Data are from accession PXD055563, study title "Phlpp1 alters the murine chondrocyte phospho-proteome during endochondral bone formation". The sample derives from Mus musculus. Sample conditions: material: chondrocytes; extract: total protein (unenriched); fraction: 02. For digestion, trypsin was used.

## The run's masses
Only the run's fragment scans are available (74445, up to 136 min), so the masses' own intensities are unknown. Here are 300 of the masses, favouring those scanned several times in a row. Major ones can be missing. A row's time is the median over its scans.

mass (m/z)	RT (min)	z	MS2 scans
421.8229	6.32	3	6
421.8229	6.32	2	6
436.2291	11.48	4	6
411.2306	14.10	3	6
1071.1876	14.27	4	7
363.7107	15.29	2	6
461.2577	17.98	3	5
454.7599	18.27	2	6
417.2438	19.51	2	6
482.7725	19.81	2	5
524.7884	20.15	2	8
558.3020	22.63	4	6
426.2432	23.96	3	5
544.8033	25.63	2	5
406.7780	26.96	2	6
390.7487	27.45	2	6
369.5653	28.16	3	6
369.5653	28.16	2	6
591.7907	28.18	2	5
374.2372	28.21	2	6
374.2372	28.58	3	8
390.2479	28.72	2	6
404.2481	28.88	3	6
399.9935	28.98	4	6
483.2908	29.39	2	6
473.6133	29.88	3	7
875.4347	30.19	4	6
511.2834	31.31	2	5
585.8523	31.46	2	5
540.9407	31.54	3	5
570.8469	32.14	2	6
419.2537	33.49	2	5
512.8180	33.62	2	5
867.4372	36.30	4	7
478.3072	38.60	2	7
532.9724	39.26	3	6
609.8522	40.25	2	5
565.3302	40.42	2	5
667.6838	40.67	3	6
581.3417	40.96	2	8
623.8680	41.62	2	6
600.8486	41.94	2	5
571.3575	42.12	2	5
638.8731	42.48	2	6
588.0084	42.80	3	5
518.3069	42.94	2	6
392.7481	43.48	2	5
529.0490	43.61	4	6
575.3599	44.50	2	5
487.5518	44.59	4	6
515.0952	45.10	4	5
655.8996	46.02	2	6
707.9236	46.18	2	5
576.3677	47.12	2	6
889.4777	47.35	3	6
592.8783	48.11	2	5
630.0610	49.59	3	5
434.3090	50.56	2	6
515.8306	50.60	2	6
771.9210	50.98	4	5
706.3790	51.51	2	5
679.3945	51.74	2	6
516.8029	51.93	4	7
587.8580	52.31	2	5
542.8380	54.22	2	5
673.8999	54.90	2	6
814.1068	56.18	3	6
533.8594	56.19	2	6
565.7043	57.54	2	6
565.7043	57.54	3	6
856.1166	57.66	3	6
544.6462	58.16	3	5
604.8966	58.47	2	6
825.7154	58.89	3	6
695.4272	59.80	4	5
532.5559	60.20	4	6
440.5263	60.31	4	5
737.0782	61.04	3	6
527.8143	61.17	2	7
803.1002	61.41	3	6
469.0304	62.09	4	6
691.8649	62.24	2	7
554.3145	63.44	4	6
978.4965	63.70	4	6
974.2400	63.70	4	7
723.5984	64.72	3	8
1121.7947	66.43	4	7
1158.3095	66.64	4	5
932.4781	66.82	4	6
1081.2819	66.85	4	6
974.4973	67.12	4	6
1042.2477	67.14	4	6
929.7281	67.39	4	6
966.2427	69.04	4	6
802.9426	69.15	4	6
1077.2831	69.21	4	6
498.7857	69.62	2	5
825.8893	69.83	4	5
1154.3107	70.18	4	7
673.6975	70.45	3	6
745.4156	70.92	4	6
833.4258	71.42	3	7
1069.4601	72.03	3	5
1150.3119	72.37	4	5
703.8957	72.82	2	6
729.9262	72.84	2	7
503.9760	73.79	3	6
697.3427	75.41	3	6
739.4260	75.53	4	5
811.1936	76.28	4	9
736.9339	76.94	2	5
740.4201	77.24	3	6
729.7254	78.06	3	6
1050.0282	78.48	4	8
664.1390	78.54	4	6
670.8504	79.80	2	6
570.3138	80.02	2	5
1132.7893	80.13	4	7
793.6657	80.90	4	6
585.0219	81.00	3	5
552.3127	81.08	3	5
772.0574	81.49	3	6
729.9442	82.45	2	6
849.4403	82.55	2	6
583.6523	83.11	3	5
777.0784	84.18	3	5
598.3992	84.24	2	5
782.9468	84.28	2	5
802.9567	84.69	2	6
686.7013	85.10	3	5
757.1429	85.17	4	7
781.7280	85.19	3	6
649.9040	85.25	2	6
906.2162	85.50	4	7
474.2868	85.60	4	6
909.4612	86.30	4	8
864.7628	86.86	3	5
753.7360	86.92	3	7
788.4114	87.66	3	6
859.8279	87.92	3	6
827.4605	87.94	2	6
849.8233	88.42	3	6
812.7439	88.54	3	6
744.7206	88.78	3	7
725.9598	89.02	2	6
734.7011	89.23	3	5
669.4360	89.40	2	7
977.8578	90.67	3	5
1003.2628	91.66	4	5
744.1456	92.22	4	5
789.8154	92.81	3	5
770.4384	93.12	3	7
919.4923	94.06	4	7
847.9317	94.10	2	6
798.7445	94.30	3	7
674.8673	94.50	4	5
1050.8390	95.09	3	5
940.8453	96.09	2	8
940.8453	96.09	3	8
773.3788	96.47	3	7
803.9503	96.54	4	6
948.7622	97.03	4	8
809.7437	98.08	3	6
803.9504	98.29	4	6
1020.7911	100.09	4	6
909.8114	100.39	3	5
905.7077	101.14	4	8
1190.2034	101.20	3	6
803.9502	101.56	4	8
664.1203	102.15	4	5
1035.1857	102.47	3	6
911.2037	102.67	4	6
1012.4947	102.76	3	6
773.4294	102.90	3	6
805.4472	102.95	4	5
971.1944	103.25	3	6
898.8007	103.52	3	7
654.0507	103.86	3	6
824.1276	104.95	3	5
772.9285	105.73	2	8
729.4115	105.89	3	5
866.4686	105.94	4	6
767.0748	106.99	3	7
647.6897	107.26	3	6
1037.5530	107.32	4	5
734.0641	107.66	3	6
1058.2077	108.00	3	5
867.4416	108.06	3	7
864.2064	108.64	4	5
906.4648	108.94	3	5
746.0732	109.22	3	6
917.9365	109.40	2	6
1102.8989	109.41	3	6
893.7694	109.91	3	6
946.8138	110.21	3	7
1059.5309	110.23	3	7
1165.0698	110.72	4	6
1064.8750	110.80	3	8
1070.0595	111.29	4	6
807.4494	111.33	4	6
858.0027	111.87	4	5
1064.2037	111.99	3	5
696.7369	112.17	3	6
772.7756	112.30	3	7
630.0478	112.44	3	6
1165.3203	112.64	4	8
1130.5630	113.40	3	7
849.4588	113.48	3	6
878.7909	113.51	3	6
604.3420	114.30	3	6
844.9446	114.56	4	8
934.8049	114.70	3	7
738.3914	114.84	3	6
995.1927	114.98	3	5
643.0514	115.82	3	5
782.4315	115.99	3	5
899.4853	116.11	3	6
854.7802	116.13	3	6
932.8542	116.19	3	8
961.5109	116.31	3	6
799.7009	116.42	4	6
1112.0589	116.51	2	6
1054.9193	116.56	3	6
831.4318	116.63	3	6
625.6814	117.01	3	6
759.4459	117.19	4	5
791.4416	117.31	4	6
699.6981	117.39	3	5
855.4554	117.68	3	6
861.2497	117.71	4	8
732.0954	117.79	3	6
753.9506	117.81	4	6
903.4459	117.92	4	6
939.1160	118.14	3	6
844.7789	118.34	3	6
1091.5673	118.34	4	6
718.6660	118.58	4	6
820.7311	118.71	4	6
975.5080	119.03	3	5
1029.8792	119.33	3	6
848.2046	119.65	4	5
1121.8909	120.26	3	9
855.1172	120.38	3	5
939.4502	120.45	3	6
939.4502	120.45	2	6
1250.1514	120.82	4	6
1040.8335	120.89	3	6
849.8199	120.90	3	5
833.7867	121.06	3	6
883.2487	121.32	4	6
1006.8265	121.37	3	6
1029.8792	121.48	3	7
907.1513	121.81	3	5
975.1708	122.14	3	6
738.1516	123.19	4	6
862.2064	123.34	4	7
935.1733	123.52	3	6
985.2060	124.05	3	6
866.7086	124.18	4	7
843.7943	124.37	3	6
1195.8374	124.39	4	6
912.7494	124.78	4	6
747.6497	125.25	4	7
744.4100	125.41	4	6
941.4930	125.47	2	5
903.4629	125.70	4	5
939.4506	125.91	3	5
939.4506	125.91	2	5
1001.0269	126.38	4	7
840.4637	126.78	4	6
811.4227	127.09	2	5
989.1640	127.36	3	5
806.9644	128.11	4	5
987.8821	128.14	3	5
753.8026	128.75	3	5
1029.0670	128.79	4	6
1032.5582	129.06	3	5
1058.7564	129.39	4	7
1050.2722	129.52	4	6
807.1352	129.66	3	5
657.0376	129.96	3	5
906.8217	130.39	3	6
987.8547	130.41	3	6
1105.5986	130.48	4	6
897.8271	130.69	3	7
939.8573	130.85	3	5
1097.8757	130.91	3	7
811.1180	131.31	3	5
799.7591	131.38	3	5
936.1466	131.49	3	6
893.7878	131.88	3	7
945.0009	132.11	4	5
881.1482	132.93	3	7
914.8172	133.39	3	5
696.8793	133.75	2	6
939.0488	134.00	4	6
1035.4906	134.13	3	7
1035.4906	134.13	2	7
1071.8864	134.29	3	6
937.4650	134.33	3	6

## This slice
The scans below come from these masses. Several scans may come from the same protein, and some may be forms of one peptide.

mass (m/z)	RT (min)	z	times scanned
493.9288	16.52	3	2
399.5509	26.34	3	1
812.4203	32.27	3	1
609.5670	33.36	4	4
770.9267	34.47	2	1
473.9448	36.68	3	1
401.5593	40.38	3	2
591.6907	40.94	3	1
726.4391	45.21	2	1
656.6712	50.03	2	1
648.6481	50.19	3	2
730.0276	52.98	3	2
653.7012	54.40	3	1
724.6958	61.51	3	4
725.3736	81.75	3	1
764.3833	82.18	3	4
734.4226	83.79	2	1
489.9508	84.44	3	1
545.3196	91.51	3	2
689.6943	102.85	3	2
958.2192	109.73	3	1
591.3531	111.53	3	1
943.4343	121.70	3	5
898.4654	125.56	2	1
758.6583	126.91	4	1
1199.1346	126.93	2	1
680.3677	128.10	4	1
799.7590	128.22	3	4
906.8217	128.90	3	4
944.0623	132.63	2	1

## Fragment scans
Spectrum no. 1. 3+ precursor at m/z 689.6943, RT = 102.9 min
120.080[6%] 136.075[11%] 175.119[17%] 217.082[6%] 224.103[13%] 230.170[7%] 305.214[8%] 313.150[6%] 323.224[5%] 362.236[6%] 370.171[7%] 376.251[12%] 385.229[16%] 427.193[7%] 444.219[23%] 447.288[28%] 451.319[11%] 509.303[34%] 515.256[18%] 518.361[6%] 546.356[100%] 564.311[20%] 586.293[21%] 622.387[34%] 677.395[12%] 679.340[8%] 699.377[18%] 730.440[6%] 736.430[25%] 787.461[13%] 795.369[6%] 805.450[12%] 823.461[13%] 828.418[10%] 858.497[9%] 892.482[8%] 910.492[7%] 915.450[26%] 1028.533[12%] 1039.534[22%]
Likeliest peptide: (tmtpro)-GFLNSSELSELAAGPDR
Assignment confidence: 0.99
Not ruled out: n/a
From: Elongation factor Ts, mitochondrial (Tsfm, Q9CZR8)
What each peak is:
ion	m/z
immonium F	120.080
y1	175.119
internal SE	217.082
intact tag	305.214
b1	362.236
y3-NH3	370.171
y4-NH3	427.193
y4	444.219
b2	509.303
y5	515.256
y6	586.293
b3	622.387
y7	699.377
b4	736.430
b5-H2O	805.450
b5	823.461
y8	828.418
b6-H2O	892.482
b6	910.492
y9	915.450
y10	1028.533
b7	1039.534

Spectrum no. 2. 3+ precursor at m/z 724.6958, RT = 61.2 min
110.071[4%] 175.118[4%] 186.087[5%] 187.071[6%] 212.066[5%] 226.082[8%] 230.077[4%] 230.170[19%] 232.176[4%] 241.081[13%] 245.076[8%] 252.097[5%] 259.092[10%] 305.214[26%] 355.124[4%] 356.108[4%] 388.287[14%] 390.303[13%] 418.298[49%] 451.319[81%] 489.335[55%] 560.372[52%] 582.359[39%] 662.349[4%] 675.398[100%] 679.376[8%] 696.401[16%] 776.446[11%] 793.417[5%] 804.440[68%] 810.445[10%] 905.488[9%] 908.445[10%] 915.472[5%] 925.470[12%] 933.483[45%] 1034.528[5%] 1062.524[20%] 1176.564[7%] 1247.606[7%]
Likeliest peptide: (tmtpro)-LAADEEENADNNMK(tmtpro)
Assignment confidence: 0.99
Not ruled out: n/a
From: Transferrin receptor protein 1 (Tfrc, Q62351)
What each peak is:
ion	m/z
internal NA	186.087
internal AD	187.071
internal DN	230.077
internal EE-H2O	241.081
internal DE	245.076
internal EE	259.092
intact tag	305.214
a1	390.303
b1	418.298
y1	451.319
b2	489.335
b3	560.372
y2	582.359
b4	675.398
y3-NH3	679.376
y3	696.401
a5	776.446
y4-NH3	793.417
b5	804.440
y4	810.445
a6	905.488
y5-NH3	908.445
b6-H2O	915.472
y5	925.470
b6	933.483
a7	1034.528
b7	1062.524
b8	1176.564
b9	1247.606

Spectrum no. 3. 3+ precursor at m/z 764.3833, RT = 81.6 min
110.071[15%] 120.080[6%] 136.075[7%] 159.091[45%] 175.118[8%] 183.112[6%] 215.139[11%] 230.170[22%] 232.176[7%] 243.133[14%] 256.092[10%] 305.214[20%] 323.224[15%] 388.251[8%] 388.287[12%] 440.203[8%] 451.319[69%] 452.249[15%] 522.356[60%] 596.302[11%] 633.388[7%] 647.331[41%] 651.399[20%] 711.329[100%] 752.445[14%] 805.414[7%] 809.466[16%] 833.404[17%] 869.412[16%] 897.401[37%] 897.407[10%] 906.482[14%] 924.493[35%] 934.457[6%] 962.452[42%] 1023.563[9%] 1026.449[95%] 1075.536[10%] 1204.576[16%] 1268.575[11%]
Likeliest peptide: (tmtpro)-M(ox)SGDWELEVN(deam)GTEAK(tmtpro)
Assignment confidence: 0.99
Not ruled out: n/a
From: Complement component 1 Q subcomponent-binding protein, mitochondrial (C1qbp, O35658)
What each peak is:
ion	m/z
immonium W	159.091
internal EL-CO	215.139
internal EL	243.133
intact tag	305.214
y1	451.319
b1	452.249
y2	522.356
b3	596.302
y3-H2O	633.388
b4-CH4SO	647.331
y3	651.399
b4	711.329
y4	752.445
y5	809.466
b5-CH4SO	833.404
a5	869.412
b5	897.407
y6-H2O	906.482
y6	924.493
b6-CH4SO	962.452
y7	1023.563
b6	1026.449
b7-CH4SO	1075.536
b8-CH4SO	1204.576
b8	1268.575

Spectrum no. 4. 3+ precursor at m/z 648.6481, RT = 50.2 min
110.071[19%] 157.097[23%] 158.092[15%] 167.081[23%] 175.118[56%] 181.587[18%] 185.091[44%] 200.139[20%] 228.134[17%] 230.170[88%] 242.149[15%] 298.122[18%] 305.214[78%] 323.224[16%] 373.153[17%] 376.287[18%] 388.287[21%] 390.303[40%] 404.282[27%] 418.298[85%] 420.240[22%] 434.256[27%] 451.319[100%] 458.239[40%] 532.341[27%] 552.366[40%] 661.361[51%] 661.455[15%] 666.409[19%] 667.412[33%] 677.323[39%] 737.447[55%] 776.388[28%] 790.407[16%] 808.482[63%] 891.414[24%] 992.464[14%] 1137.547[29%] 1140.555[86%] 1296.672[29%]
Likeliest peptide: (tmtpro)-LNDM(ox)ASTDDGTLQSR
Assignment confidence: 0.99
Not ruled out: n/a
From: Ran-binding protein 3 (Ranbp3, Q9CT10)
What each peak is:
ion	m/z
y1-NH3	158.092
y1	175.118
intact tag	305.214
a1	390.303
b1	418.298
b2	532.341
y6	661.361
y7	776.388
y8	891.414
y9	992.464

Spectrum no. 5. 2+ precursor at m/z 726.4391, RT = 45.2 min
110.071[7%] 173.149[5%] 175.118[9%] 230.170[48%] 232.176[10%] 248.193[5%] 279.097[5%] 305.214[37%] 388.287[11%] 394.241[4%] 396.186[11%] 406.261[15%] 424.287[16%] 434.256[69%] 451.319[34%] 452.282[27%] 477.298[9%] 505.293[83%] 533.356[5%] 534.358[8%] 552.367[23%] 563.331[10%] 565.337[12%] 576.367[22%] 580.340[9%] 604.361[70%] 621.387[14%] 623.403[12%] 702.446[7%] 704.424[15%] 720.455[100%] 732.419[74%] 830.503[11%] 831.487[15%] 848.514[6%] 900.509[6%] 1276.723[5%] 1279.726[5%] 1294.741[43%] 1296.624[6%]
Likeliest peptide: (tmtpro)-EGLQVS(-h2o)TK(tmtpro)
Assignment confidence: 0.85
Not ruled out: (tmtpro)-EGLQVST(-h2o)K(tmtpro) (0.05)
Positional isomers that this scan does not fully resolve.
From: Mediator of RNA polymerase II transcription subunit 12 (Med12, A2AGH6)
What each peak is (best match):
ion	m/z
intact tag	305.214
a1	406.261
b1	434.256
y1	451.319
y2-H2O	534.358
y2	552.367
a3	576.367
b3	604.361
y3	621.387
y4-H2O	702.446
a4	704.424
y4	720.455
b4	732.419
y5-H2O	830.503
b5	831.487
y5	848.514
b6	900.509

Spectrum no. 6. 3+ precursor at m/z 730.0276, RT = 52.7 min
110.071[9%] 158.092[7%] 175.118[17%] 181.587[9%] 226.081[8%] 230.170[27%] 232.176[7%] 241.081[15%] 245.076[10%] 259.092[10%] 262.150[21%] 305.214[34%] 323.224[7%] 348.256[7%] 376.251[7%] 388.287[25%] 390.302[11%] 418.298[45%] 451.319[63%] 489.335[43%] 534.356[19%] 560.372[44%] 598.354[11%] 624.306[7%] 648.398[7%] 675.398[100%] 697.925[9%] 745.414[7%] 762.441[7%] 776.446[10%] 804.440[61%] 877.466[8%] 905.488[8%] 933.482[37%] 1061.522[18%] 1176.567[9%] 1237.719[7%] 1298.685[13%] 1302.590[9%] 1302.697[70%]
Relative to scan 2, the neutral mass is about 16.00 Da heavier. Recurring here: that scan's b1, b2, b3, b4, b5, b6, b8 and y1. Shifted by that mass: scan 2's y2 to 598.354.
Likeliest peptide: (tmtpro)-LAADEEENADNNM(ox)K(tmtpro)
Assignment confidence: 0.99
Not ruled out: n/a
From: Transferrin receptor protein 1 (Tfrc, Q62351)
What each peak is:
ion	m/z
internal EE-H2O	241.081
internal DE	245.076
internal EE	259.092
intact tag	305.214
a1	390.302
b1	418.298
y1	451.319
b2	489.335
y2-CH4SO	534.356
b3	560.372
y2	598.354
y3-CH4SO	648.398
b4	675.398
y4-CH4SO	762.441
a5	776.446
b5	804.440
y5-CH4SO	877.466
a6	905.488
b6	933.482
b8	1176.567

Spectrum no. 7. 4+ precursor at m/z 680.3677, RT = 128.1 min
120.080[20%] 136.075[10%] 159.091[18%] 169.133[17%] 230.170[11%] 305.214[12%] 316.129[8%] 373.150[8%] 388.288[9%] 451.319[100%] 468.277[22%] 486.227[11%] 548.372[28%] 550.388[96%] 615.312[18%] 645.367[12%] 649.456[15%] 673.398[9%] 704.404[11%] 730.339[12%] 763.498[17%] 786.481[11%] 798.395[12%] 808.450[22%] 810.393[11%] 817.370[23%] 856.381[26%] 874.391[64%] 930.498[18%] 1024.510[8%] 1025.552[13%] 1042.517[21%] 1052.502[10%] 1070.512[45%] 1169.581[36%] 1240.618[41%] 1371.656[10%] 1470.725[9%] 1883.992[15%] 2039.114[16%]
Likeliest peptide: (tmtpro)-YM(ox)N(deam)SGPVVAMVWEGLNVVK(tmtpro)
Assignment confidence: 0.99
Not ruled out: n/a
From: Nucleoside diphosphate kinase (Nme1nme2, E9PZF0)
What each peak is:
ion	m/z
immonium Y	136.075
immonium W	159.091
intact tag	305.214
internal WE	316.129
internal WEG	373.150
y1	451.319
b1	468.277
y2	550.388
b2	615.312
y3	649.456
b3	730.339
y4	763.498
b5-CH4SO	810.393
b4	817.370
b5-H2O	856.381
b5	874.391
a7	1042.517
b7-H2O	1052.502
b7	1070.512
b8	1169.581
b9	1240.618
b10	1371.656
b11	1470.725

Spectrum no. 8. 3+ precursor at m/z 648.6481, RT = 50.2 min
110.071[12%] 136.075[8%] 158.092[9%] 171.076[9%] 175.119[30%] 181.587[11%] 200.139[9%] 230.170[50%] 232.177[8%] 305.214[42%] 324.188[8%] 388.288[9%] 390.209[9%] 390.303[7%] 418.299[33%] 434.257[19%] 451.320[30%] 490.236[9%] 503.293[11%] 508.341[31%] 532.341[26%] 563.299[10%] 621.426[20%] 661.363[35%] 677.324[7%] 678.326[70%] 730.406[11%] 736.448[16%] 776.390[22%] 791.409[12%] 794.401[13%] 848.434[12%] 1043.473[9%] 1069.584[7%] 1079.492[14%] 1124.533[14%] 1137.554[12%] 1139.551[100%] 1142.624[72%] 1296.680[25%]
Same precursor as scan 4 and at about the same time. Shared peaks include that scan's b1, b2, y1, y6 and y7.
Likeliest peptide: (tmtpro)-LNDM(ox)ASTDDGTLQSR
Assignment confidence: 0.99
Not ruled out: n/a
From: Ran-binding protein 3 (Ranbp3, Q9CT10)
What each peak is:
ion	m/z
y1-NH3	158.092
y1	175.119
intact tag	305.214
y3	390.209
a1	390.303
b1	418.299
y4	503.293
b2	532.341
y6	661.363
b4-CH4SO	730.406
y7	776.390
b4	794.401
y10	1079.492

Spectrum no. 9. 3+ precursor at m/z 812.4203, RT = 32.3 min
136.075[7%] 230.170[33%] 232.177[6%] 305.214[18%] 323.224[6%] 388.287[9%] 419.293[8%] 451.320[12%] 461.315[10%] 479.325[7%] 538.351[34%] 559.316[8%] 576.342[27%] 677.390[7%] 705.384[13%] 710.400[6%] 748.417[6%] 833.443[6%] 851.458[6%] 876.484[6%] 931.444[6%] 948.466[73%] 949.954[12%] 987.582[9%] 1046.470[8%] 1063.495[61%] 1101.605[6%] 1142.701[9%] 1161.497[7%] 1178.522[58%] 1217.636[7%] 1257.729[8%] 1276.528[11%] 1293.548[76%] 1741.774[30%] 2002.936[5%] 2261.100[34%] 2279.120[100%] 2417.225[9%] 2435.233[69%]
Likeliest peptide: (tmtpro)-RDEQDDDDK(tmtpro)GDSK(tmtpro)
Assignment confidence: 0.99
Not ruled out: n/a
From: Golgi phosphoprotein 3 (Golph3, Q9CRA5)
What each peak is:
ion	m/z
intact tag	305.214
y1	451.320
b1	461.315
y2	538.351
b2-NH3	559.316
b2	576.342
a3	677.390
b3	705.384
y4	710.400
b4	833.443
b5-NH3	931.444
b5	948.466
b6-NH3	1046.470
b6	1063.495
y5	1142.701
b7-NH3	1161.497
b7	1178.522
y6	1257.729
b8-NH3	1276.528
b8	1293.548
p	2435.233

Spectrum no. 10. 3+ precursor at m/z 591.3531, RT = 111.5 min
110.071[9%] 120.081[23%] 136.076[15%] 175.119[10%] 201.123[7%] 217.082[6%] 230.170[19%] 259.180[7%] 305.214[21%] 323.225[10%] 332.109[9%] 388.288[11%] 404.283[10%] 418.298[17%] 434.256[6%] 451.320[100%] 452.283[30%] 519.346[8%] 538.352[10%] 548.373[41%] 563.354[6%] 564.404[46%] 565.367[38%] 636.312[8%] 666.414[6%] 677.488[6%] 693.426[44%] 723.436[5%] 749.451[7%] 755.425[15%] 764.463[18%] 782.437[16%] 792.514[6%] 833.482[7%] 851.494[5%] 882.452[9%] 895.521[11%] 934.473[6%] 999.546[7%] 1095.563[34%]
Likeliest peptide: (tmtpro)-FLQASEDLLK(tmtpro)
Assignment confidence: 0.99
Not ruled out: n/a
From: Nucleoside diphosphate kinase (Nme1nme2, E9PZF0)
What each peak is:
ion	m/z
immonium F	120.081
internal SE	217.082
intact tag	305.214
internal SED	332.109
y1	451.320
b1	452.283
y2	564.404
b2	565.367
y3	677.488
b3	693.426
b4	764.463
y4	792.514
b5-H2O	833.482
b5	851.494
b7	1095.563

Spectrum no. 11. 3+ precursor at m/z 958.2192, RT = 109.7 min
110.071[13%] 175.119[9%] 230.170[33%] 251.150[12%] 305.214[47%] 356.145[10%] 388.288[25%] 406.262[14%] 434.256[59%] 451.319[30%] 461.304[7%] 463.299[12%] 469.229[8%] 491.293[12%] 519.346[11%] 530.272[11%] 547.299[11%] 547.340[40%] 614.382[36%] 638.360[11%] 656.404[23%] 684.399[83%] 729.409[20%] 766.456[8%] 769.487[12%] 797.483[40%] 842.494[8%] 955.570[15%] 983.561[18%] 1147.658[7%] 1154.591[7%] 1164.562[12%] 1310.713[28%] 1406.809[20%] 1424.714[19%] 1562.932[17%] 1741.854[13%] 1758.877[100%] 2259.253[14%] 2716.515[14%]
Likeliest peptide: (tmtpro)-EIHLWFK(tmtpro)PEELIDYK(tmtpro)
Assignment confidence: 0.99
Not ruled out: n/a
From: Nucleoside diphosphate kinase (Nme1nme2, E9PZF0)
What each peak is:
ion	m/z
immonium H	110.071
internal IH	251.150
intact tag	305.214
internal PEE	356.145
a1	406.262
b1	434.256
y1	451.319
internal PEEL	469.229
a2	519.346
b2	547.340
y2	614.382
a3	656.404
b3	684.399
y3	729.409
internal WFK(tmtpro)	766.456
a4	769.487
b4	797.483
y4	842.494
y5	955.570
b5	983.561
y8	1310.713
b7	1562.932
b13	2259.253

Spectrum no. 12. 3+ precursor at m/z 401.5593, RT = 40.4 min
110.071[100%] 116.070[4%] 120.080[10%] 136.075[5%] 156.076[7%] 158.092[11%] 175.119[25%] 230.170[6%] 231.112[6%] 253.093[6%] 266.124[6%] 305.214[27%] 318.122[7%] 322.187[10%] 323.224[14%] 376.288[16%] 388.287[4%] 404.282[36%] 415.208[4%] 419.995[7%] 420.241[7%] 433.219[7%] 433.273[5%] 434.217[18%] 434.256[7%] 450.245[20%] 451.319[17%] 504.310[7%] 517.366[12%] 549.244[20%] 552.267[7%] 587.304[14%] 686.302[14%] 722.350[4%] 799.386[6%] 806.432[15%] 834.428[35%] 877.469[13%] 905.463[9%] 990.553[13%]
Likeliest peptide: (tmtpro)-VIHDVC(cam)R
Assignment confidence: 0.99
Not ruled out: n/a
From: Fibrillin-1 (Fbn1, Q61554)
What each peak is:
ion	m/z
immonium H	110.071
y1-NH3	158.092
y1	175.119
internal HD	253.093
intact tag	305.214
y2-NH3	318.122
a1	376.288
b1	404.282
y3	434.217
b2	517.366
y4	549.244
y5	686.302
y6	799.386

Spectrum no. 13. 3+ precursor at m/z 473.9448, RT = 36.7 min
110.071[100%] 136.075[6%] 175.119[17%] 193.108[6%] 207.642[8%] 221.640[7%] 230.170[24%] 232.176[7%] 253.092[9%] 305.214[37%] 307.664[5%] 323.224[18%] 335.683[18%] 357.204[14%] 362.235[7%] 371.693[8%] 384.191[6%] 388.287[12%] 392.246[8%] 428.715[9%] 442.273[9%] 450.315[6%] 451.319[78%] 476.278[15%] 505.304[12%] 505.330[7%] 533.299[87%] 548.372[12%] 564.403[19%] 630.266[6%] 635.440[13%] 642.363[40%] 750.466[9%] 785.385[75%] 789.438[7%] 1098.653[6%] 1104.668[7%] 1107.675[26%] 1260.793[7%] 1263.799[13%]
Likeliest peptide: (tmtpro)-GGGGHDALK(tmtpro)
Assignment confidence: 0.99
Not ruled out: n/a
From: Fibrillin-1 (Fbn1, Q61554)
What each peak is:
ion	m/z
immonium H	110.071
internal HD	253.092
intact tag	305.214
b5++	335.683
b1	362.235
b6-H2O++	384.191
b7++	428.715
y1	451.319
b3	476.278
a4	505.304
b4	533.299
y2	564.403
y3	635.440
y4	750.466
b6	785.385

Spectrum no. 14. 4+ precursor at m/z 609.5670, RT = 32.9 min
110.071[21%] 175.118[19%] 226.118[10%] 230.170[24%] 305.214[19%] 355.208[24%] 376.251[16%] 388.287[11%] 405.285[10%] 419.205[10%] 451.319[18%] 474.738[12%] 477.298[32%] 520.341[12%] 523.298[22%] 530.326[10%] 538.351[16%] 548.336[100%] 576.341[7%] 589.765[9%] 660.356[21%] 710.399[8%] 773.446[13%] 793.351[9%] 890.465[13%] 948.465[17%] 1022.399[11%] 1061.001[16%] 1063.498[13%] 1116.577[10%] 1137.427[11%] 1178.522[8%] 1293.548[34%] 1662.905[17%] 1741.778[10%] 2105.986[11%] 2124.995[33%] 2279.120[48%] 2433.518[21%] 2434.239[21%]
The same neutral mass as scan 9, at another charge. The peaks in common include scan 9's b2, b5, b6, b7, b8, y1, y2 and y4.
Likeliest peptide: (tmtpro)-RDEQDDDDK(tmtpro)GDSK(tmtpro)
Assignment confidence: 0.99
Not ruled out: n/a
From: Golgi phosphoprotein 3 (Golph3, Q9CRA5)
What each peak is:
ion	m/z
intact tag	305.214
y1	451.319
b5++	474.738
y2-H2O	520.341
y2	538.351
b2	576.341
b7++	589.765
y4	710.399
b5	948.465
b6	1063.498
b7	1178.522
b8	1293.548

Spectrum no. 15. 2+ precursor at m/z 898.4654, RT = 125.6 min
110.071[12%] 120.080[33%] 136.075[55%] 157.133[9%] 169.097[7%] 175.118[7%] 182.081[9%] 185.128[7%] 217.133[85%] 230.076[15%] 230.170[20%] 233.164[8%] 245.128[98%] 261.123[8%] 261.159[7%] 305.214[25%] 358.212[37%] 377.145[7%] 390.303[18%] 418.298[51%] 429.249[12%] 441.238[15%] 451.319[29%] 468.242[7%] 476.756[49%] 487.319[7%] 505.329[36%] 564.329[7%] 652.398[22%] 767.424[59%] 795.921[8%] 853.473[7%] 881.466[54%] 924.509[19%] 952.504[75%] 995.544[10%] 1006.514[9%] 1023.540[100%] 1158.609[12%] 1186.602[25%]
Likeliest peptide: (tmtpro)-LSFDNAAYPFLAY
Assignment confidence: 0.99
Not ruled out: n/a
From: Transferrin receptor protein 1 (Tfrc, Q62351)
What each peak is:
ion	m/z
immonium F	120.080
immonium Y	136.075
internal LA-CO	157.133
y1	182.081
internal LA	185.128
internal PF-CO	217.133
internal DN	230.076
internal FL-CO	233.164
internal PF	245.128
internal YP	261.123
internal FL	261.159
intact tag	305.214
internal PFL	358.212
internal FDN	377.145
a1	390.303
b1	418.298
internal PFLA	429.249
b2-H2O	487.319
b2	505.329
b3	652.398
b4	767.424
a5	853.473
b5	881.466
a6	924.509
b6	952.504
a7	995.544
b7-NH3	1006.514
b7	1023.540
a8	1158.609
b8	1186.602

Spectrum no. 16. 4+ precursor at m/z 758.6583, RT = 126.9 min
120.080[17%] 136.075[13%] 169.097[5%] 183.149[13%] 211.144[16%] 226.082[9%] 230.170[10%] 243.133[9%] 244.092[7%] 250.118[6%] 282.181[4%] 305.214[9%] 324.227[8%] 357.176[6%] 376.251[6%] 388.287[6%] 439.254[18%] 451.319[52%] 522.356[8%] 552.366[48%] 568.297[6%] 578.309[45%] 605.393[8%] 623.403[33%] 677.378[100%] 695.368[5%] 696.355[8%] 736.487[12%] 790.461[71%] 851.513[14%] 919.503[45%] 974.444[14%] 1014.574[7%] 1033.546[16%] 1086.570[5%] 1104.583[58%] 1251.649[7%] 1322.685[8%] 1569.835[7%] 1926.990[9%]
Likeliest peptide: (tmtpro)-ASDVLENAFAPLLDEQYDLATK(tmtpro)
Assignment confidence: 0.99
Not ruled out: n/a
From: Golgi phosphoprotein 3 (Golph3, Q9CRA5)
What each peak is:
ion	m/z
immonium F	120.080
immonium Y	136.075
internal AP	169.097
internal PL-CO	183.149
internal PL	211.144
internal EN-H2O	226.082
internal LE	243.133
internal EN	244.092
internal APL	282.181
intact tag	305.214
internal PLL	324.227
internal LEN	357.176
b1	376.251
internal PLLD	439.254
y1	451.319
y2	552.366
internal PLLDE	568.297
b3	578.309
y3-H2O	605.393
y3	623.403
b4	677.378
internal PLLDEQ	696.355
y4	736.487
b5	790.461
y5	851.513
b6	919.503
y6	1014.574
b7	1033.546
b8-H2O	1086.570
b8	1104.583
b9	1251.649
b10	1322.685

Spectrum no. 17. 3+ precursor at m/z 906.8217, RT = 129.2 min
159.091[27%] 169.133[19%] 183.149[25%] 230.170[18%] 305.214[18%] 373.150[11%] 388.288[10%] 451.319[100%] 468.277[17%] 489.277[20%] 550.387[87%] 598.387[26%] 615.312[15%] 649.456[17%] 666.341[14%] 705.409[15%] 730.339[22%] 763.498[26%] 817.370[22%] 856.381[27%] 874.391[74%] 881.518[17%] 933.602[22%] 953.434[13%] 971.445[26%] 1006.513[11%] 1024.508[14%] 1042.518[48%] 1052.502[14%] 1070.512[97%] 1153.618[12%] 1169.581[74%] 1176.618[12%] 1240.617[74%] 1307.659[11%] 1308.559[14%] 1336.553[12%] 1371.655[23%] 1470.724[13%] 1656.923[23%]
Same neutral mass as scan 7, at another charge. The peaks in common include that scan's b8, b9, b10, b11, y1, y2, y3 and y4.
Likeliest peptide: (tmtpro)-YM(ox)N(deam)SGPVVAMVWEGLNVVK(tmtpro)
Assignment confidence: 0.99
Not ruled out: n/a
From: Nucleoside diphosphate kinase (Nme1nme2, E9PZF0)
What each peak is:
ion	m/z
immonium W	159.091
intact tag	305.214
internal WEG	373.150
y1	451.319
b1	468.277
y2	550.387
b2	615.312
y3	649.456
b3-CH4SO	666.341
b3	730.339
y4	763.498
b4	817.370
b5-H2O	856.381
b5	874.391
y6	933.602
b6-H2O	953.434
b6	971.445
b7-CH4SO	1006.513
a7	1042.518
b7-H2O	1052.502
b7	1070.512
b8	1169.581
b9-CH4SO	1176.618
b9	1240.617
b10-CH4SO	1307.659
b10	1371.655
b11	1470.724

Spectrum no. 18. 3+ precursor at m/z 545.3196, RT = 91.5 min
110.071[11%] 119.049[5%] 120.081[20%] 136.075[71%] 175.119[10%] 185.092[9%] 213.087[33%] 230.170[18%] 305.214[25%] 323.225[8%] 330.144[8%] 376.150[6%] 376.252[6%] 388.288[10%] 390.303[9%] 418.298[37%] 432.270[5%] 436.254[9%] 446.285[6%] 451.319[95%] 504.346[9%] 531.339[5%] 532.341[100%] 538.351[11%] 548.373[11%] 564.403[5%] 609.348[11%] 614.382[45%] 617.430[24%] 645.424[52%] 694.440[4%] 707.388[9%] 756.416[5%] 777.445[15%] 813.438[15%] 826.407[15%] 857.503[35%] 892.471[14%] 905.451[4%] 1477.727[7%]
Likeliest peptide: (tmtpro)-LNLPDYYK(tmtpro)
Assignment confidence: 0.99
Not ruled out: n/a
From: Bromodomain-containing protein 4 (Brd4, Q9ESU6)
What each peak is:
ion	m/z
immonium Y	136.075
internal PD-CO	185.092
internal PD	213.087
intact tag	305.214
internal PDY	376.150
a1	390.303
b1	418.298
y1	451.319
a2	504.346
b2	532.341
y2	614.382
a3	617.430
b3	645.424
y3	777.445
b5	857.503
y4	892.471

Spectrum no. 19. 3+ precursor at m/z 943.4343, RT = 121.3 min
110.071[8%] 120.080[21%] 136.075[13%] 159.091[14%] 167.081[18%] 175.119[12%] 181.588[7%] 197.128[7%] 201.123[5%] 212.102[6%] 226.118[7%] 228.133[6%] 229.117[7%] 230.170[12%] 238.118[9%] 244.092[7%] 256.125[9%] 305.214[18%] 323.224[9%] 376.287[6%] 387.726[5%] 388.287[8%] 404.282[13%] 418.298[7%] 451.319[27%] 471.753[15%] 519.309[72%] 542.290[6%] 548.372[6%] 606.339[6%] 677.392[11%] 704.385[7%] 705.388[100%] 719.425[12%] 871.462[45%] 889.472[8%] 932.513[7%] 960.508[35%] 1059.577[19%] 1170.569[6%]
Likeliest peptide: unknown

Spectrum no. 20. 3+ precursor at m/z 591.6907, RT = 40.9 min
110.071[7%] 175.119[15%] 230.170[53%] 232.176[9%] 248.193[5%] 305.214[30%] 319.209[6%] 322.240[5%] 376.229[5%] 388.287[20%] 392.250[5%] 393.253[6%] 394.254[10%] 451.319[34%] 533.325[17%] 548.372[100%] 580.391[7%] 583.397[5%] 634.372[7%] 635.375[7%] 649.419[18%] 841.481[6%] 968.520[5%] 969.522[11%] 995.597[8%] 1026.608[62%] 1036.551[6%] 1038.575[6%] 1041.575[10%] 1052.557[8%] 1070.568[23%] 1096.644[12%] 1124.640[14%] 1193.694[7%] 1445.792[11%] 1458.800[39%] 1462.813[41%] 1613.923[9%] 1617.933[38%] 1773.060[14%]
Likeliest peptide: (tmtpro)-K(tmtpro)EEETPK(tmtpro)
Assignment confidence: 0.99
Not ruled out: n/a
From: DNA ligase (Lig1, Q3U4X8)
What each peak is:
ion	m/z
intact tag	305.214
y1	451.319
y2	548.372
y3	649.419
b3	995.597
y6	1036.551
a4	1096.644
b4	1124.640
p	1773.060

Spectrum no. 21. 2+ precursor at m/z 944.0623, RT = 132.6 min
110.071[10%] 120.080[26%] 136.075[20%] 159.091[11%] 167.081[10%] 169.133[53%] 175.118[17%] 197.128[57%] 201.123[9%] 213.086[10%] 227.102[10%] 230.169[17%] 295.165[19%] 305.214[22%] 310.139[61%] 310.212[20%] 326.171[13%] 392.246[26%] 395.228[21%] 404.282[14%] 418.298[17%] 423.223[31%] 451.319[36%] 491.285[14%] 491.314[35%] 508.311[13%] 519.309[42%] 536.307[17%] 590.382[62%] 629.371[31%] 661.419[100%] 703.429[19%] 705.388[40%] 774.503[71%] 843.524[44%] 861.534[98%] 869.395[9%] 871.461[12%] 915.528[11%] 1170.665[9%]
Likeliest peptide: (tmtpro)-SVVALSPPDLLPVLY
Assignment confidence: 0.99
Not ruled out: n/a
From: DNA ligase (Lig1, Q3U4X8)
What each peak is:
ion	m/z
immonium Y	136.075
internal PV-CO	169.133
internal PV	197.128
internal LS	201.123
internal PD	213.086
y2	295.165
intact tag	305.214
internal PPD	310.139
internal LPV	310.212
internal PDL	326.171
b1	392.246
internal LSPP	395.228
internal PPDL	423.223
y4	491.285
b2	491.314
internal PPDLL	536.307
b3	590.382
b4	661.419
b5	774.503
b6-H2O	843.524
b6	861.534
b9	1170.665

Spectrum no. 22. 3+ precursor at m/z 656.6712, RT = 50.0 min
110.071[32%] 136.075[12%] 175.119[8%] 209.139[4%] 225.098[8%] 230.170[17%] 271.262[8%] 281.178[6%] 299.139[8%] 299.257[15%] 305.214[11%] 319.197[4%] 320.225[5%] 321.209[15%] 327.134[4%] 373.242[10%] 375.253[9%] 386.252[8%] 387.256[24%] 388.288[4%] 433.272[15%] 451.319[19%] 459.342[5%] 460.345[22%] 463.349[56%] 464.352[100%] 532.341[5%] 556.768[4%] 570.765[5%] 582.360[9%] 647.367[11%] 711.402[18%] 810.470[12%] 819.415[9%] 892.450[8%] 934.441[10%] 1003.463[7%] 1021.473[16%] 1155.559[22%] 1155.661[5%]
Likeliest peptide: (tmtpro)-QVDGDN(deam)SHVEMK(tmtpro)
Assignment confidence: 0.99
Not ruled out: n/a
From: Transferrin receptor protein 1 (Tfrc, Q62351)
What each peak is:
ion	m/z
immonium H	110.071
intact tag	305.214
b1	433.272
y1	451.319
b2	532.341
b8-H2O++	570.765
y2	582.360
b3	647.367
y3	711.402
y4	810.470
b5	819.415
b6	934.441
b7-H2O	1003.463
b7	1021.473

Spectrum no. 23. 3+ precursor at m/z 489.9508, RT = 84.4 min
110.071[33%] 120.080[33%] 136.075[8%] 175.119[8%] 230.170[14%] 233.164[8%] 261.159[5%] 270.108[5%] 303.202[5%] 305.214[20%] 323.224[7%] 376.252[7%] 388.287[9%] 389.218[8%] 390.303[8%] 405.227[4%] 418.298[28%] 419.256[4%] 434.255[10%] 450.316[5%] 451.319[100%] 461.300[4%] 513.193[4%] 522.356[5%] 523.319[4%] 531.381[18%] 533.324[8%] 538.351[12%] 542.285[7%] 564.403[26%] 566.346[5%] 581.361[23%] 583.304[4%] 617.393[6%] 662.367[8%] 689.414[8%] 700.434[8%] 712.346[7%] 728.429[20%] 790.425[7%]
Against scan 10, this peptide measures about 304.21 Da lighter. The peaks in common include scan 10's y1 and y2. Shifted by that mass: that scan's b2 to 261.159, b3 to 389.218.
Likeliest peptide: FLQASEDLLK(tmtpro)
Assignment confidence: 0.65
Not ruled out: other (0.35)
From: Nucleoside diphosphate kinase (Nme1nme2, E9PZF0), if the peptide is right
What each peak is:
ion	m/z
immonium F	120.080
a2	233.164
b2	261.159
intact tag	305.214
b3	389.218
y1	451.319
y2	564.403

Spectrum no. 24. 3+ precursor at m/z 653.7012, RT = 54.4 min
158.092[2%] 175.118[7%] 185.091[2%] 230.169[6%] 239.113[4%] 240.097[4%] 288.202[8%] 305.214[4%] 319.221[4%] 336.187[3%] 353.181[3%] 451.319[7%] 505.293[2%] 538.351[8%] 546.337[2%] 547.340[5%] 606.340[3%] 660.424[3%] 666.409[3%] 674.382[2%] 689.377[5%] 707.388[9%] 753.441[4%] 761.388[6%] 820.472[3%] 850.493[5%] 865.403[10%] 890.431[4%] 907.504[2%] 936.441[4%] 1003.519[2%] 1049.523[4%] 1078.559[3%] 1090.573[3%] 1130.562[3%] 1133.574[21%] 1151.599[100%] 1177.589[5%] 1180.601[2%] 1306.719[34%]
Likeliest peptide: (tmtpro)-AETTLSTTPSQSK(tmtpro)
Assignment confidence: 0.99
Not ruled out: n/a
From: CXADR-like membrane protein (Clmp, Q8R373)
What each peak is:
ion	m/z
intact tag	305.214
y1	451.319
b2	505.293
y2	538.351
b3	606.340
y3	666.409
b4-H2O	689.377
b4	707.388
y4	753.441
b5	820.472
y5	850.493
b6	907.504

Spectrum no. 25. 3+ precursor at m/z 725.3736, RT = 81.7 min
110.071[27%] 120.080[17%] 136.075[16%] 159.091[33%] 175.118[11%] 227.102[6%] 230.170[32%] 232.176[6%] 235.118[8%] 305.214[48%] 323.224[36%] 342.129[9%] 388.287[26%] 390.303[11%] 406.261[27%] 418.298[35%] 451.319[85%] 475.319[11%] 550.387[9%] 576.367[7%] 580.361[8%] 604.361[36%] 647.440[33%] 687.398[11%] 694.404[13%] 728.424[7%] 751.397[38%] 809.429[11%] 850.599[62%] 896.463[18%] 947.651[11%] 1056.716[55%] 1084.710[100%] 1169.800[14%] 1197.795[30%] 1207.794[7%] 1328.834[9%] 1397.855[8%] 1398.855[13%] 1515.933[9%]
Likeliest peptide: (tmtpro)-LGEM(ox)WNNLSDNEK(tmtpro)
Assignment confidence: 0.99
Not ruled out: n/a
From: High mobility group protein B3 (Hmgb3, O54879)
What each peak is:
ion	m/z
immonium W	159.091
intact tag	305.214
a1	390.303
b1	418.298
y1	451.319
b2	475.319
a3	576.367
y2	580.361
b3	604.361
b4-CH4SO	687.398
y3	694.404
b4	751.397
y4	809.429
y5	896.463

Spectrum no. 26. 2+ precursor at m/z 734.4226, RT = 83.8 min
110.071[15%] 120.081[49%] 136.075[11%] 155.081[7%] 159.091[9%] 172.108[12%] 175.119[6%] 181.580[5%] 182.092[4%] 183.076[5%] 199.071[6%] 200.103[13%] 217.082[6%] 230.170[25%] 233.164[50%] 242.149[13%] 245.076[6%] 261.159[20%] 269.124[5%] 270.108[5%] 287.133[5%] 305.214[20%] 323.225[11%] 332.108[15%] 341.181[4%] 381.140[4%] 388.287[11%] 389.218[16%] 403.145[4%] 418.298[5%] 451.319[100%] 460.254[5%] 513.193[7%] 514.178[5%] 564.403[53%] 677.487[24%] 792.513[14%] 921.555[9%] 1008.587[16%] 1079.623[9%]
Compared with scan 10, this peptide measures about 304.21 Da lighter. Shared peaks include scan 10's y1, y2, y3 and y4. Moved by the same mass: scan 10's b2 to 261.159, b3 to 389.218, b4 to 460.254.
Likeliest peptide: FLQASEDLLK(tmtpro)
Assignment confidence: 0.99
Not ruled out: n/a
From: Nucleoside diphosphate kinase (Nme1nme2, E9PZF0)
What each peak is:
ion	m/z
immonium F	120.081
internal QA-CO	172.108
internal SE-H2O	199.071
internal QA	200.103
internal SE	217.082
a2	233.164
internal LQ	242.149
internal ED	245.076
b2	261.159
internal QAS-H2O	269.124
internal QAS	287.133
intact tag	305.214
internal SED	332.108
b3	389.218
internal ASED	403.145
y1	451.319
b4	460.254
y2	564.403
y3	677.487
y4	792.513
y5	921.555
y6	1008.587
y7	1079.623

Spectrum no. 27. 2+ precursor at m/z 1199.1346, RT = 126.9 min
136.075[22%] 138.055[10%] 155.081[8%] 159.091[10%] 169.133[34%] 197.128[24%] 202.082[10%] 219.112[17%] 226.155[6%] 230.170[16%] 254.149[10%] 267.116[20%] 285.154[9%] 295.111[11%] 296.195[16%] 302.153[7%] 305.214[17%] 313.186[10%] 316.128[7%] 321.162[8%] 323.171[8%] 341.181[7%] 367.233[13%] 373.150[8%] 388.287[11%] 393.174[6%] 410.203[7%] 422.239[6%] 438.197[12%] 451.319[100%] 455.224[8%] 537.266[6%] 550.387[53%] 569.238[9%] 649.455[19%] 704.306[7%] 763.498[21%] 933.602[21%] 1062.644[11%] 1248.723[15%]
Against scan 7, the neutral mass is about 321.19 Da lighter. Shared peaks include scan 7's y1, y2, y3 and y4.
Likeliest peptide: YMNSGPVVAMVWEGLNVVK(tmtpro)
Assignment confidence: 0.90
Not ruled out: n/a
From: Nucleoside diphosphate kinase (Nme1nme2, E9PZF0)
What each peak is:
ion	m/z
immonium Y	136.075
internal GP	155.081
immonium W	159.091
internal PV-CO	169.133
internal PV	197.128
internal NS	202.082
internal GPV	254.149
a2	267.116
internal GLN	285.154
b2	295.111
internal PVV	296.195
internal VAM	302.153
intact tag	305.214
internal NVV	313.186
internal WE	316.128
internal SGPV	341.181
internal PVVA	367.233
internal WEG	373.150
y1	451.319
y2	550.387
y3	649.455
y4	763.498
y6	933.602
y7	1062.644
y8	1248.723

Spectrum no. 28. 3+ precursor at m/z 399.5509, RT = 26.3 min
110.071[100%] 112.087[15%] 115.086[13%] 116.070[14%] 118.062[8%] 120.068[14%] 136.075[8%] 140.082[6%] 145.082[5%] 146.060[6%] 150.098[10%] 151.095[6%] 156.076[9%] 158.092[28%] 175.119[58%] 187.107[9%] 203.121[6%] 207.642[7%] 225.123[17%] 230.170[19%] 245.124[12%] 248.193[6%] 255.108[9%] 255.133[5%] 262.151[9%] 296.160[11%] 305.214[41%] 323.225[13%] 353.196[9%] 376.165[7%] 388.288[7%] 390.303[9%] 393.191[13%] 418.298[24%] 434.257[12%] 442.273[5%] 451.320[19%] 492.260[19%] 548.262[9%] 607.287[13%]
Likeliest peptide: (tmtpro)-ERDVMSR
Assignment confidence: 0.99
Not ruled out: n/a
From: 3-phosphoinositide-dependent protein kinase 1 (Pdpk1, Q9Z2A0)
What each peak is:
ion	m/z
immonium R-NH3	112.087
y1-NH3	158.092
y1	175.119
y2-NH3	245.124
y6+++	255.133
y2	262.151
intact tag	305.214
b3++	353.196
y3-NH3	376.165
y3	393.191
b1	434.257
y4	492.260
y5	607.287

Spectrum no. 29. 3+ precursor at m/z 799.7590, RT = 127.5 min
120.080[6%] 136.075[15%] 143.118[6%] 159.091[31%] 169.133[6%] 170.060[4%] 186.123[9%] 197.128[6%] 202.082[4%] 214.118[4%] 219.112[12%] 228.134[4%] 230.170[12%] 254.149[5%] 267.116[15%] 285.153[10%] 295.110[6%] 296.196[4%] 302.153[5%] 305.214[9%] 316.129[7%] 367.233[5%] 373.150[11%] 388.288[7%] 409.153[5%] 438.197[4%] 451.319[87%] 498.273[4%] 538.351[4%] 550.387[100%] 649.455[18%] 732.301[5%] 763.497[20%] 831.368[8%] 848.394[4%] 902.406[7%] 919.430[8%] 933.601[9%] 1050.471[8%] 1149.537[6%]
Same neutral mass as scan 27, at another charge. Shared peaks include that scan's b2, y1, y2, y3, y4 and y6.
Likeliest peptide: YMNSGPVVAMVWEGLNVVK(tmtpro)
Assignment confidence: 0.99
Not ruled out: n/a
From: Nucleoside diphosphate kinase (Nme1nme2, E9PZF0)
What each peak is:
ion	m/z
immonium Y	136.075
immonium W	159.091
internal PV-CO	169.133
internal NV-CO	186.123
internal PV	197.128
internal NS	202.082
internal NV	214.118
internal LN	228.134
internal GPV	254.149
a2	267.116
internal GLN	285.153
b2	295.110
internal PVV	296.196
internal VAM	302.153
intact tag	305.214
internal WE	316.129
internal PVVA	367.233
internal WEG	373.150
b3	409.153
y1	451.319
internal PVVAM	498.273
y2	550.387
y3	649.455
b7-NH3	732.301
y4	763.497
b8-NH3	831.368
b8	848.394
b9-NH3	902.406
b9	919.430
y6	933.601
b10	1050.471
b11	1149.537

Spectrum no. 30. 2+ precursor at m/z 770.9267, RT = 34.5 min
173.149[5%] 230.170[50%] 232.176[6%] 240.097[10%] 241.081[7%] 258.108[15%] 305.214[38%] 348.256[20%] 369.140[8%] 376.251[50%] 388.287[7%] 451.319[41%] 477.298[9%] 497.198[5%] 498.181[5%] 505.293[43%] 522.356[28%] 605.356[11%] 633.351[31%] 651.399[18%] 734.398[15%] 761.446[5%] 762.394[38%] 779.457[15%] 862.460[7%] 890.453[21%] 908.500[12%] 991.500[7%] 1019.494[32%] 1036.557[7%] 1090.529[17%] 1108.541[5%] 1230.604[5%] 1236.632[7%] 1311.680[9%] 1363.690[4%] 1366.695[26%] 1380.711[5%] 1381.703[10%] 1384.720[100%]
Likeliest peptide: (tmtpro)-AEQEQEAK(tmtpro)
Assignment confidence: 0.99
Not ruled out: n/a
From: Ran-binding protein 3 (Ranbp3, Q9CT10)
What each peak is:
ion	m/z
internal EQ-H2O	240.097
internal EQ	258.108
intact tag	305.214
a1	348.256
b1	376.251
y1	451.319
a2	477.298
b2	505.293
y2	522.356
a3	605.356
b3	633.351
y3	651.399
a4	734.398
y4-H2O	761.446
b4	762.394
y4	779.457
a5	862.460
b5	890.453
y5	908.500
a6	991.500
b6	1019.494
y6	1036.557
b7	1090.529

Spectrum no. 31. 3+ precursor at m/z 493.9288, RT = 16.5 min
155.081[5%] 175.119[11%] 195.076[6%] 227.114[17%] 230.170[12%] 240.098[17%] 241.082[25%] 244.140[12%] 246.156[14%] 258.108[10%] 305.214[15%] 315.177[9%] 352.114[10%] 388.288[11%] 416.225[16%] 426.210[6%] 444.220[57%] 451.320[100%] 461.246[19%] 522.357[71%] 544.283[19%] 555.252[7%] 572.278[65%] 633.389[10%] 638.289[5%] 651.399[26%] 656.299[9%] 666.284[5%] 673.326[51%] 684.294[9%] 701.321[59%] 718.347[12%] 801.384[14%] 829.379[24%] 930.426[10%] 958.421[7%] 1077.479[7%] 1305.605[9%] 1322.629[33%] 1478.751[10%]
Compared with scan 30, the neutral mass is about 61.07 Da lighter. Recurring here: that scan's y1, y2 and y3. Moved by the same mass: scan 30's b1 to 315.177 (b3 here), b2 to 444.220 (b4 here), b3 to 572.278 (b5 here), b4 to 701.321 (b6 here), b5 to 829.379 (b7 here).
Likeliest peptide: SRAEQEQEAK(tmtpro)
Assignment confidence: 0.99
Not ruled out: n/a
From: Ran-binding protein 3 (Ranbp3, Q9CT10)
What each peak is:
ion	m/z
b2-NH3	227.114
internal EQ-H2O	240.098
b2	244.140
internal EQ	258.108
intact tag	305.214
b3	315.177
a4	416.225
b4-H2O	426.210
b4	444.220
y1	451.320
y2	522.357
a5	544.283
b5-NH3	555.252
b5	572.278
y3-H2O	633.389
y3	651.399
a6	673.326
b6-NH3	684.294
b6	701.321
a7	801.384
b7	829.379
a8	930.426
b8	958.421

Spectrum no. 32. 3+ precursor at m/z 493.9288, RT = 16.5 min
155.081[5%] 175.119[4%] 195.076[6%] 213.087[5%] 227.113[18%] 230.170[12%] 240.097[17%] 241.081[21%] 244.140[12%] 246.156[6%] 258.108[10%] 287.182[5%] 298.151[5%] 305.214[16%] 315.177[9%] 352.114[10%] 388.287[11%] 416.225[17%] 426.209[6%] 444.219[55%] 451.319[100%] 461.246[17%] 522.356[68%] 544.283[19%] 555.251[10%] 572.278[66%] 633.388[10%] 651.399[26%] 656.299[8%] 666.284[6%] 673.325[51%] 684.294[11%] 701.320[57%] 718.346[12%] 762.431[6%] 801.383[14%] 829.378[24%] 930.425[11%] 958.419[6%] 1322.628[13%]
Same precursor as scan 31 and at about the same time. Recurring here: scan 31's b4, b5, b6, b7, b8, y1, y2 and y3.
Likeliest peptide: SRAEQEQEAK(tmtpro)
Assignment confidence: 0.99
Not ruled out: n/a
From: Ran-binding protein 3 (Ranbp3, Q9CT10)
What each peak is:
ion	m/z
b2-NH3	227.113
internal EQ-H2O	240.097
b2	244.140
internal EQ	258.108
a3	287.182
b3-NH3	298.151
intact tag	305.214
b3	315.177
a4	416.225
b4-H2O	426.209
b4	444.219
y1	451.319
y2	522.356
a5	544.283
b5-NH3	555.251
b5	572.278
y3-H2O	633.388
y3	651.399
a6	673.325
b6-NH3	684.294
b6	701.320
y4-NH3	762.431
a7	801.383
b7	829.378
a8	930.425
b8	958.419

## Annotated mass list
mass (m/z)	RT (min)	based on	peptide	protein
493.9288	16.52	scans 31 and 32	SRAEQEQEAK(tmtpro)	Ranbp3
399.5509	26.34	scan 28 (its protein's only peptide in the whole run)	(tmtpro)-ERDVMSR	Pdpk1 (rests on one peptide)
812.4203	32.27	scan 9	(tmtpro)-RDEQDDDDK(tmtpro)GDSK(tmtpro)	Golph3
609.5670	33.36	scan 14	(tmtpro)-RDEQDDDDK(tmtpro)GDSK(tmtpro)	Golph3
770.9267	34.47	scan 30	(tmtpro)-AEQEQEAK(tmtpro)	Ranbp3
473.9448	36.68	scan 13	(tmtpro)-GGGGHDALK(tmtpro)	Fbn1
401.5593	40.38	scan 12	(tmtpro)-VIHDVC(cam)R	Fbn1
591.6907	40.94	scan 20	(tmtpro)-K(tmtpro)EEETPK(tmtpro)	Lig1
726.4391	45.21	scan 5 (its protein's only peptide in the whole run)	(tmtpro)-EGLQVS(-h2o)TK(tmtpro) (site uncertain)	Med12 (rests on one peptide)
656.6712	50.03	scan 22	(tmtpro)-QVDGDN(deam)SHVEMK(tmtpro)	Tfrc
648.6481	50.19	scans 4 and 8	(tmtpro)-LNDM(ox)ASTDDGTLQSR	Ranbp3
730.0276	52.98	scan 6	(tmtpro)-LAADEEENADNNM(ox)K(tmtpro)	Tfrc
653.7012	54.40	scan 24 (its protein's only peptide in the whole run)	(tmtpro)-AETTLSTTPSQSK(tmtpro)	Clmp (rests on one peptide)
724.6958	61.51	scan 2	(tmtpro)-LAADEEENADNNMK(tmtpro)	Tfrc
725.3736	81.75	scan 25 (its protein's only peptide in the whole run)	(tmtpro)-LGEM(ox)WNNLSDNEK(tmtpro)	Hmgb3 (rests on one peptide)
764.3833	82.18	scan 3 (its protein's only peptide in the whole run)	(tmtpro)-M(ox)SGDWELEVN(deam)GTEAK(tmtpro)	C1qbp (rests on one peptide)
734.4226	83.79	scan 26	FLQASEDLLK(tmtpro)	Nme1nme2
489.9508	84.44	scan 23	FLQASEDLLK(tmtpro) (uncertain)	Nme1nme2, if the peptide is right
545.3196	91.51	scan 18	(tmtpro)-LNLPDYYK(tmtpro)	Brd4
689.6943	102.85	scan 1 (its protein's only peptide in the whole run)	(tmtpro)-GFLNSSELSELAAGPDR	Tsfm (rests on one peptide)
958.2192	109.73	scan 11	(tmtpro)-EIHLWFK(tmtpro)PEELIDYK(tmtpro)	Nme1nme2
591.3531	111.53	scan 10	(tmtpro)-FLQASEDLLK(tmtpro)	Nme1nme2
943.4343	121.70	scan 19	not assigned	-
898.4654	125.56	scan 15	(tmtpro)-LSFDNAAYPFLAY	Tfrc
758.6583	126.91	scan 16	(tmtpro)-ASDVLENAFAPLLDEQYDLATK(tmtpro)	Golph3
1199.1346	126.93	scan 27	YMNSGPVVAMVWEGLNVVK(tmtpro)	Nme1nme2
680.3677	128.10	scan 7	(tmtpro)-YM(ox)N(deam)SGPVVAMVWEGLNVVK(tmtpro)	Nme1nme2
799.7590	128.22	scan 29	YMNSGPVVAMVWEGLNVVK(tmtpro)	Nme1nme2
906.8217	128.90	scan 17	(tmtpro)-YM(ox)N(deam)SGPVVAMVWEGLNVVK(tmtpro)	Nme1nme2
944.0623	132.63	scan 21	(tmtpro)-SVVALSPPDLLPVLY	Lig1

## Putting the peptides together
- Scans 2, 6, 15 and 22: 3 peptides of Transferrin receptor protein 1 (Tfrc, Q62351). These scans cover residues 28-53 and 538-550 of its 763 residues.
- Scans 4, 8, 30, 31 and 32: 3 peptides of Ran-binding protein 3 (Ranbp3, Q9CT10). These scans cover residues 352-366 and 437-446 of its 491 residues.
- Scans 7, 10, 11, 17, 26, 27 and 29: 3 peptides of Nucleoside diphosphate kinase (Nme1nme2, E9PZF0). These scans cover residues 40-49, 182-200 and 244-258 of its 267 residues. Scan 23 may belong here too.
- Scans 9, 14 and 16: 2 peptides of Golgi phosphoprotein 3 (Golph3, Q9CRA5). These scans cover residues 44-56 and 245-266 of its 298 residues.
- Scans 12 and 13: 2 peptides of Fibrillin-1 (Fbn1, Q61554). These scans cover residues 46-54 and 2410-2416 of its 2873 residues.
- Scans 20 and 21: 2 peptides of DNA ligase (Lig1, Q3U4X8). These scans cover residues 169-175 and 332-346 of its 932 residues.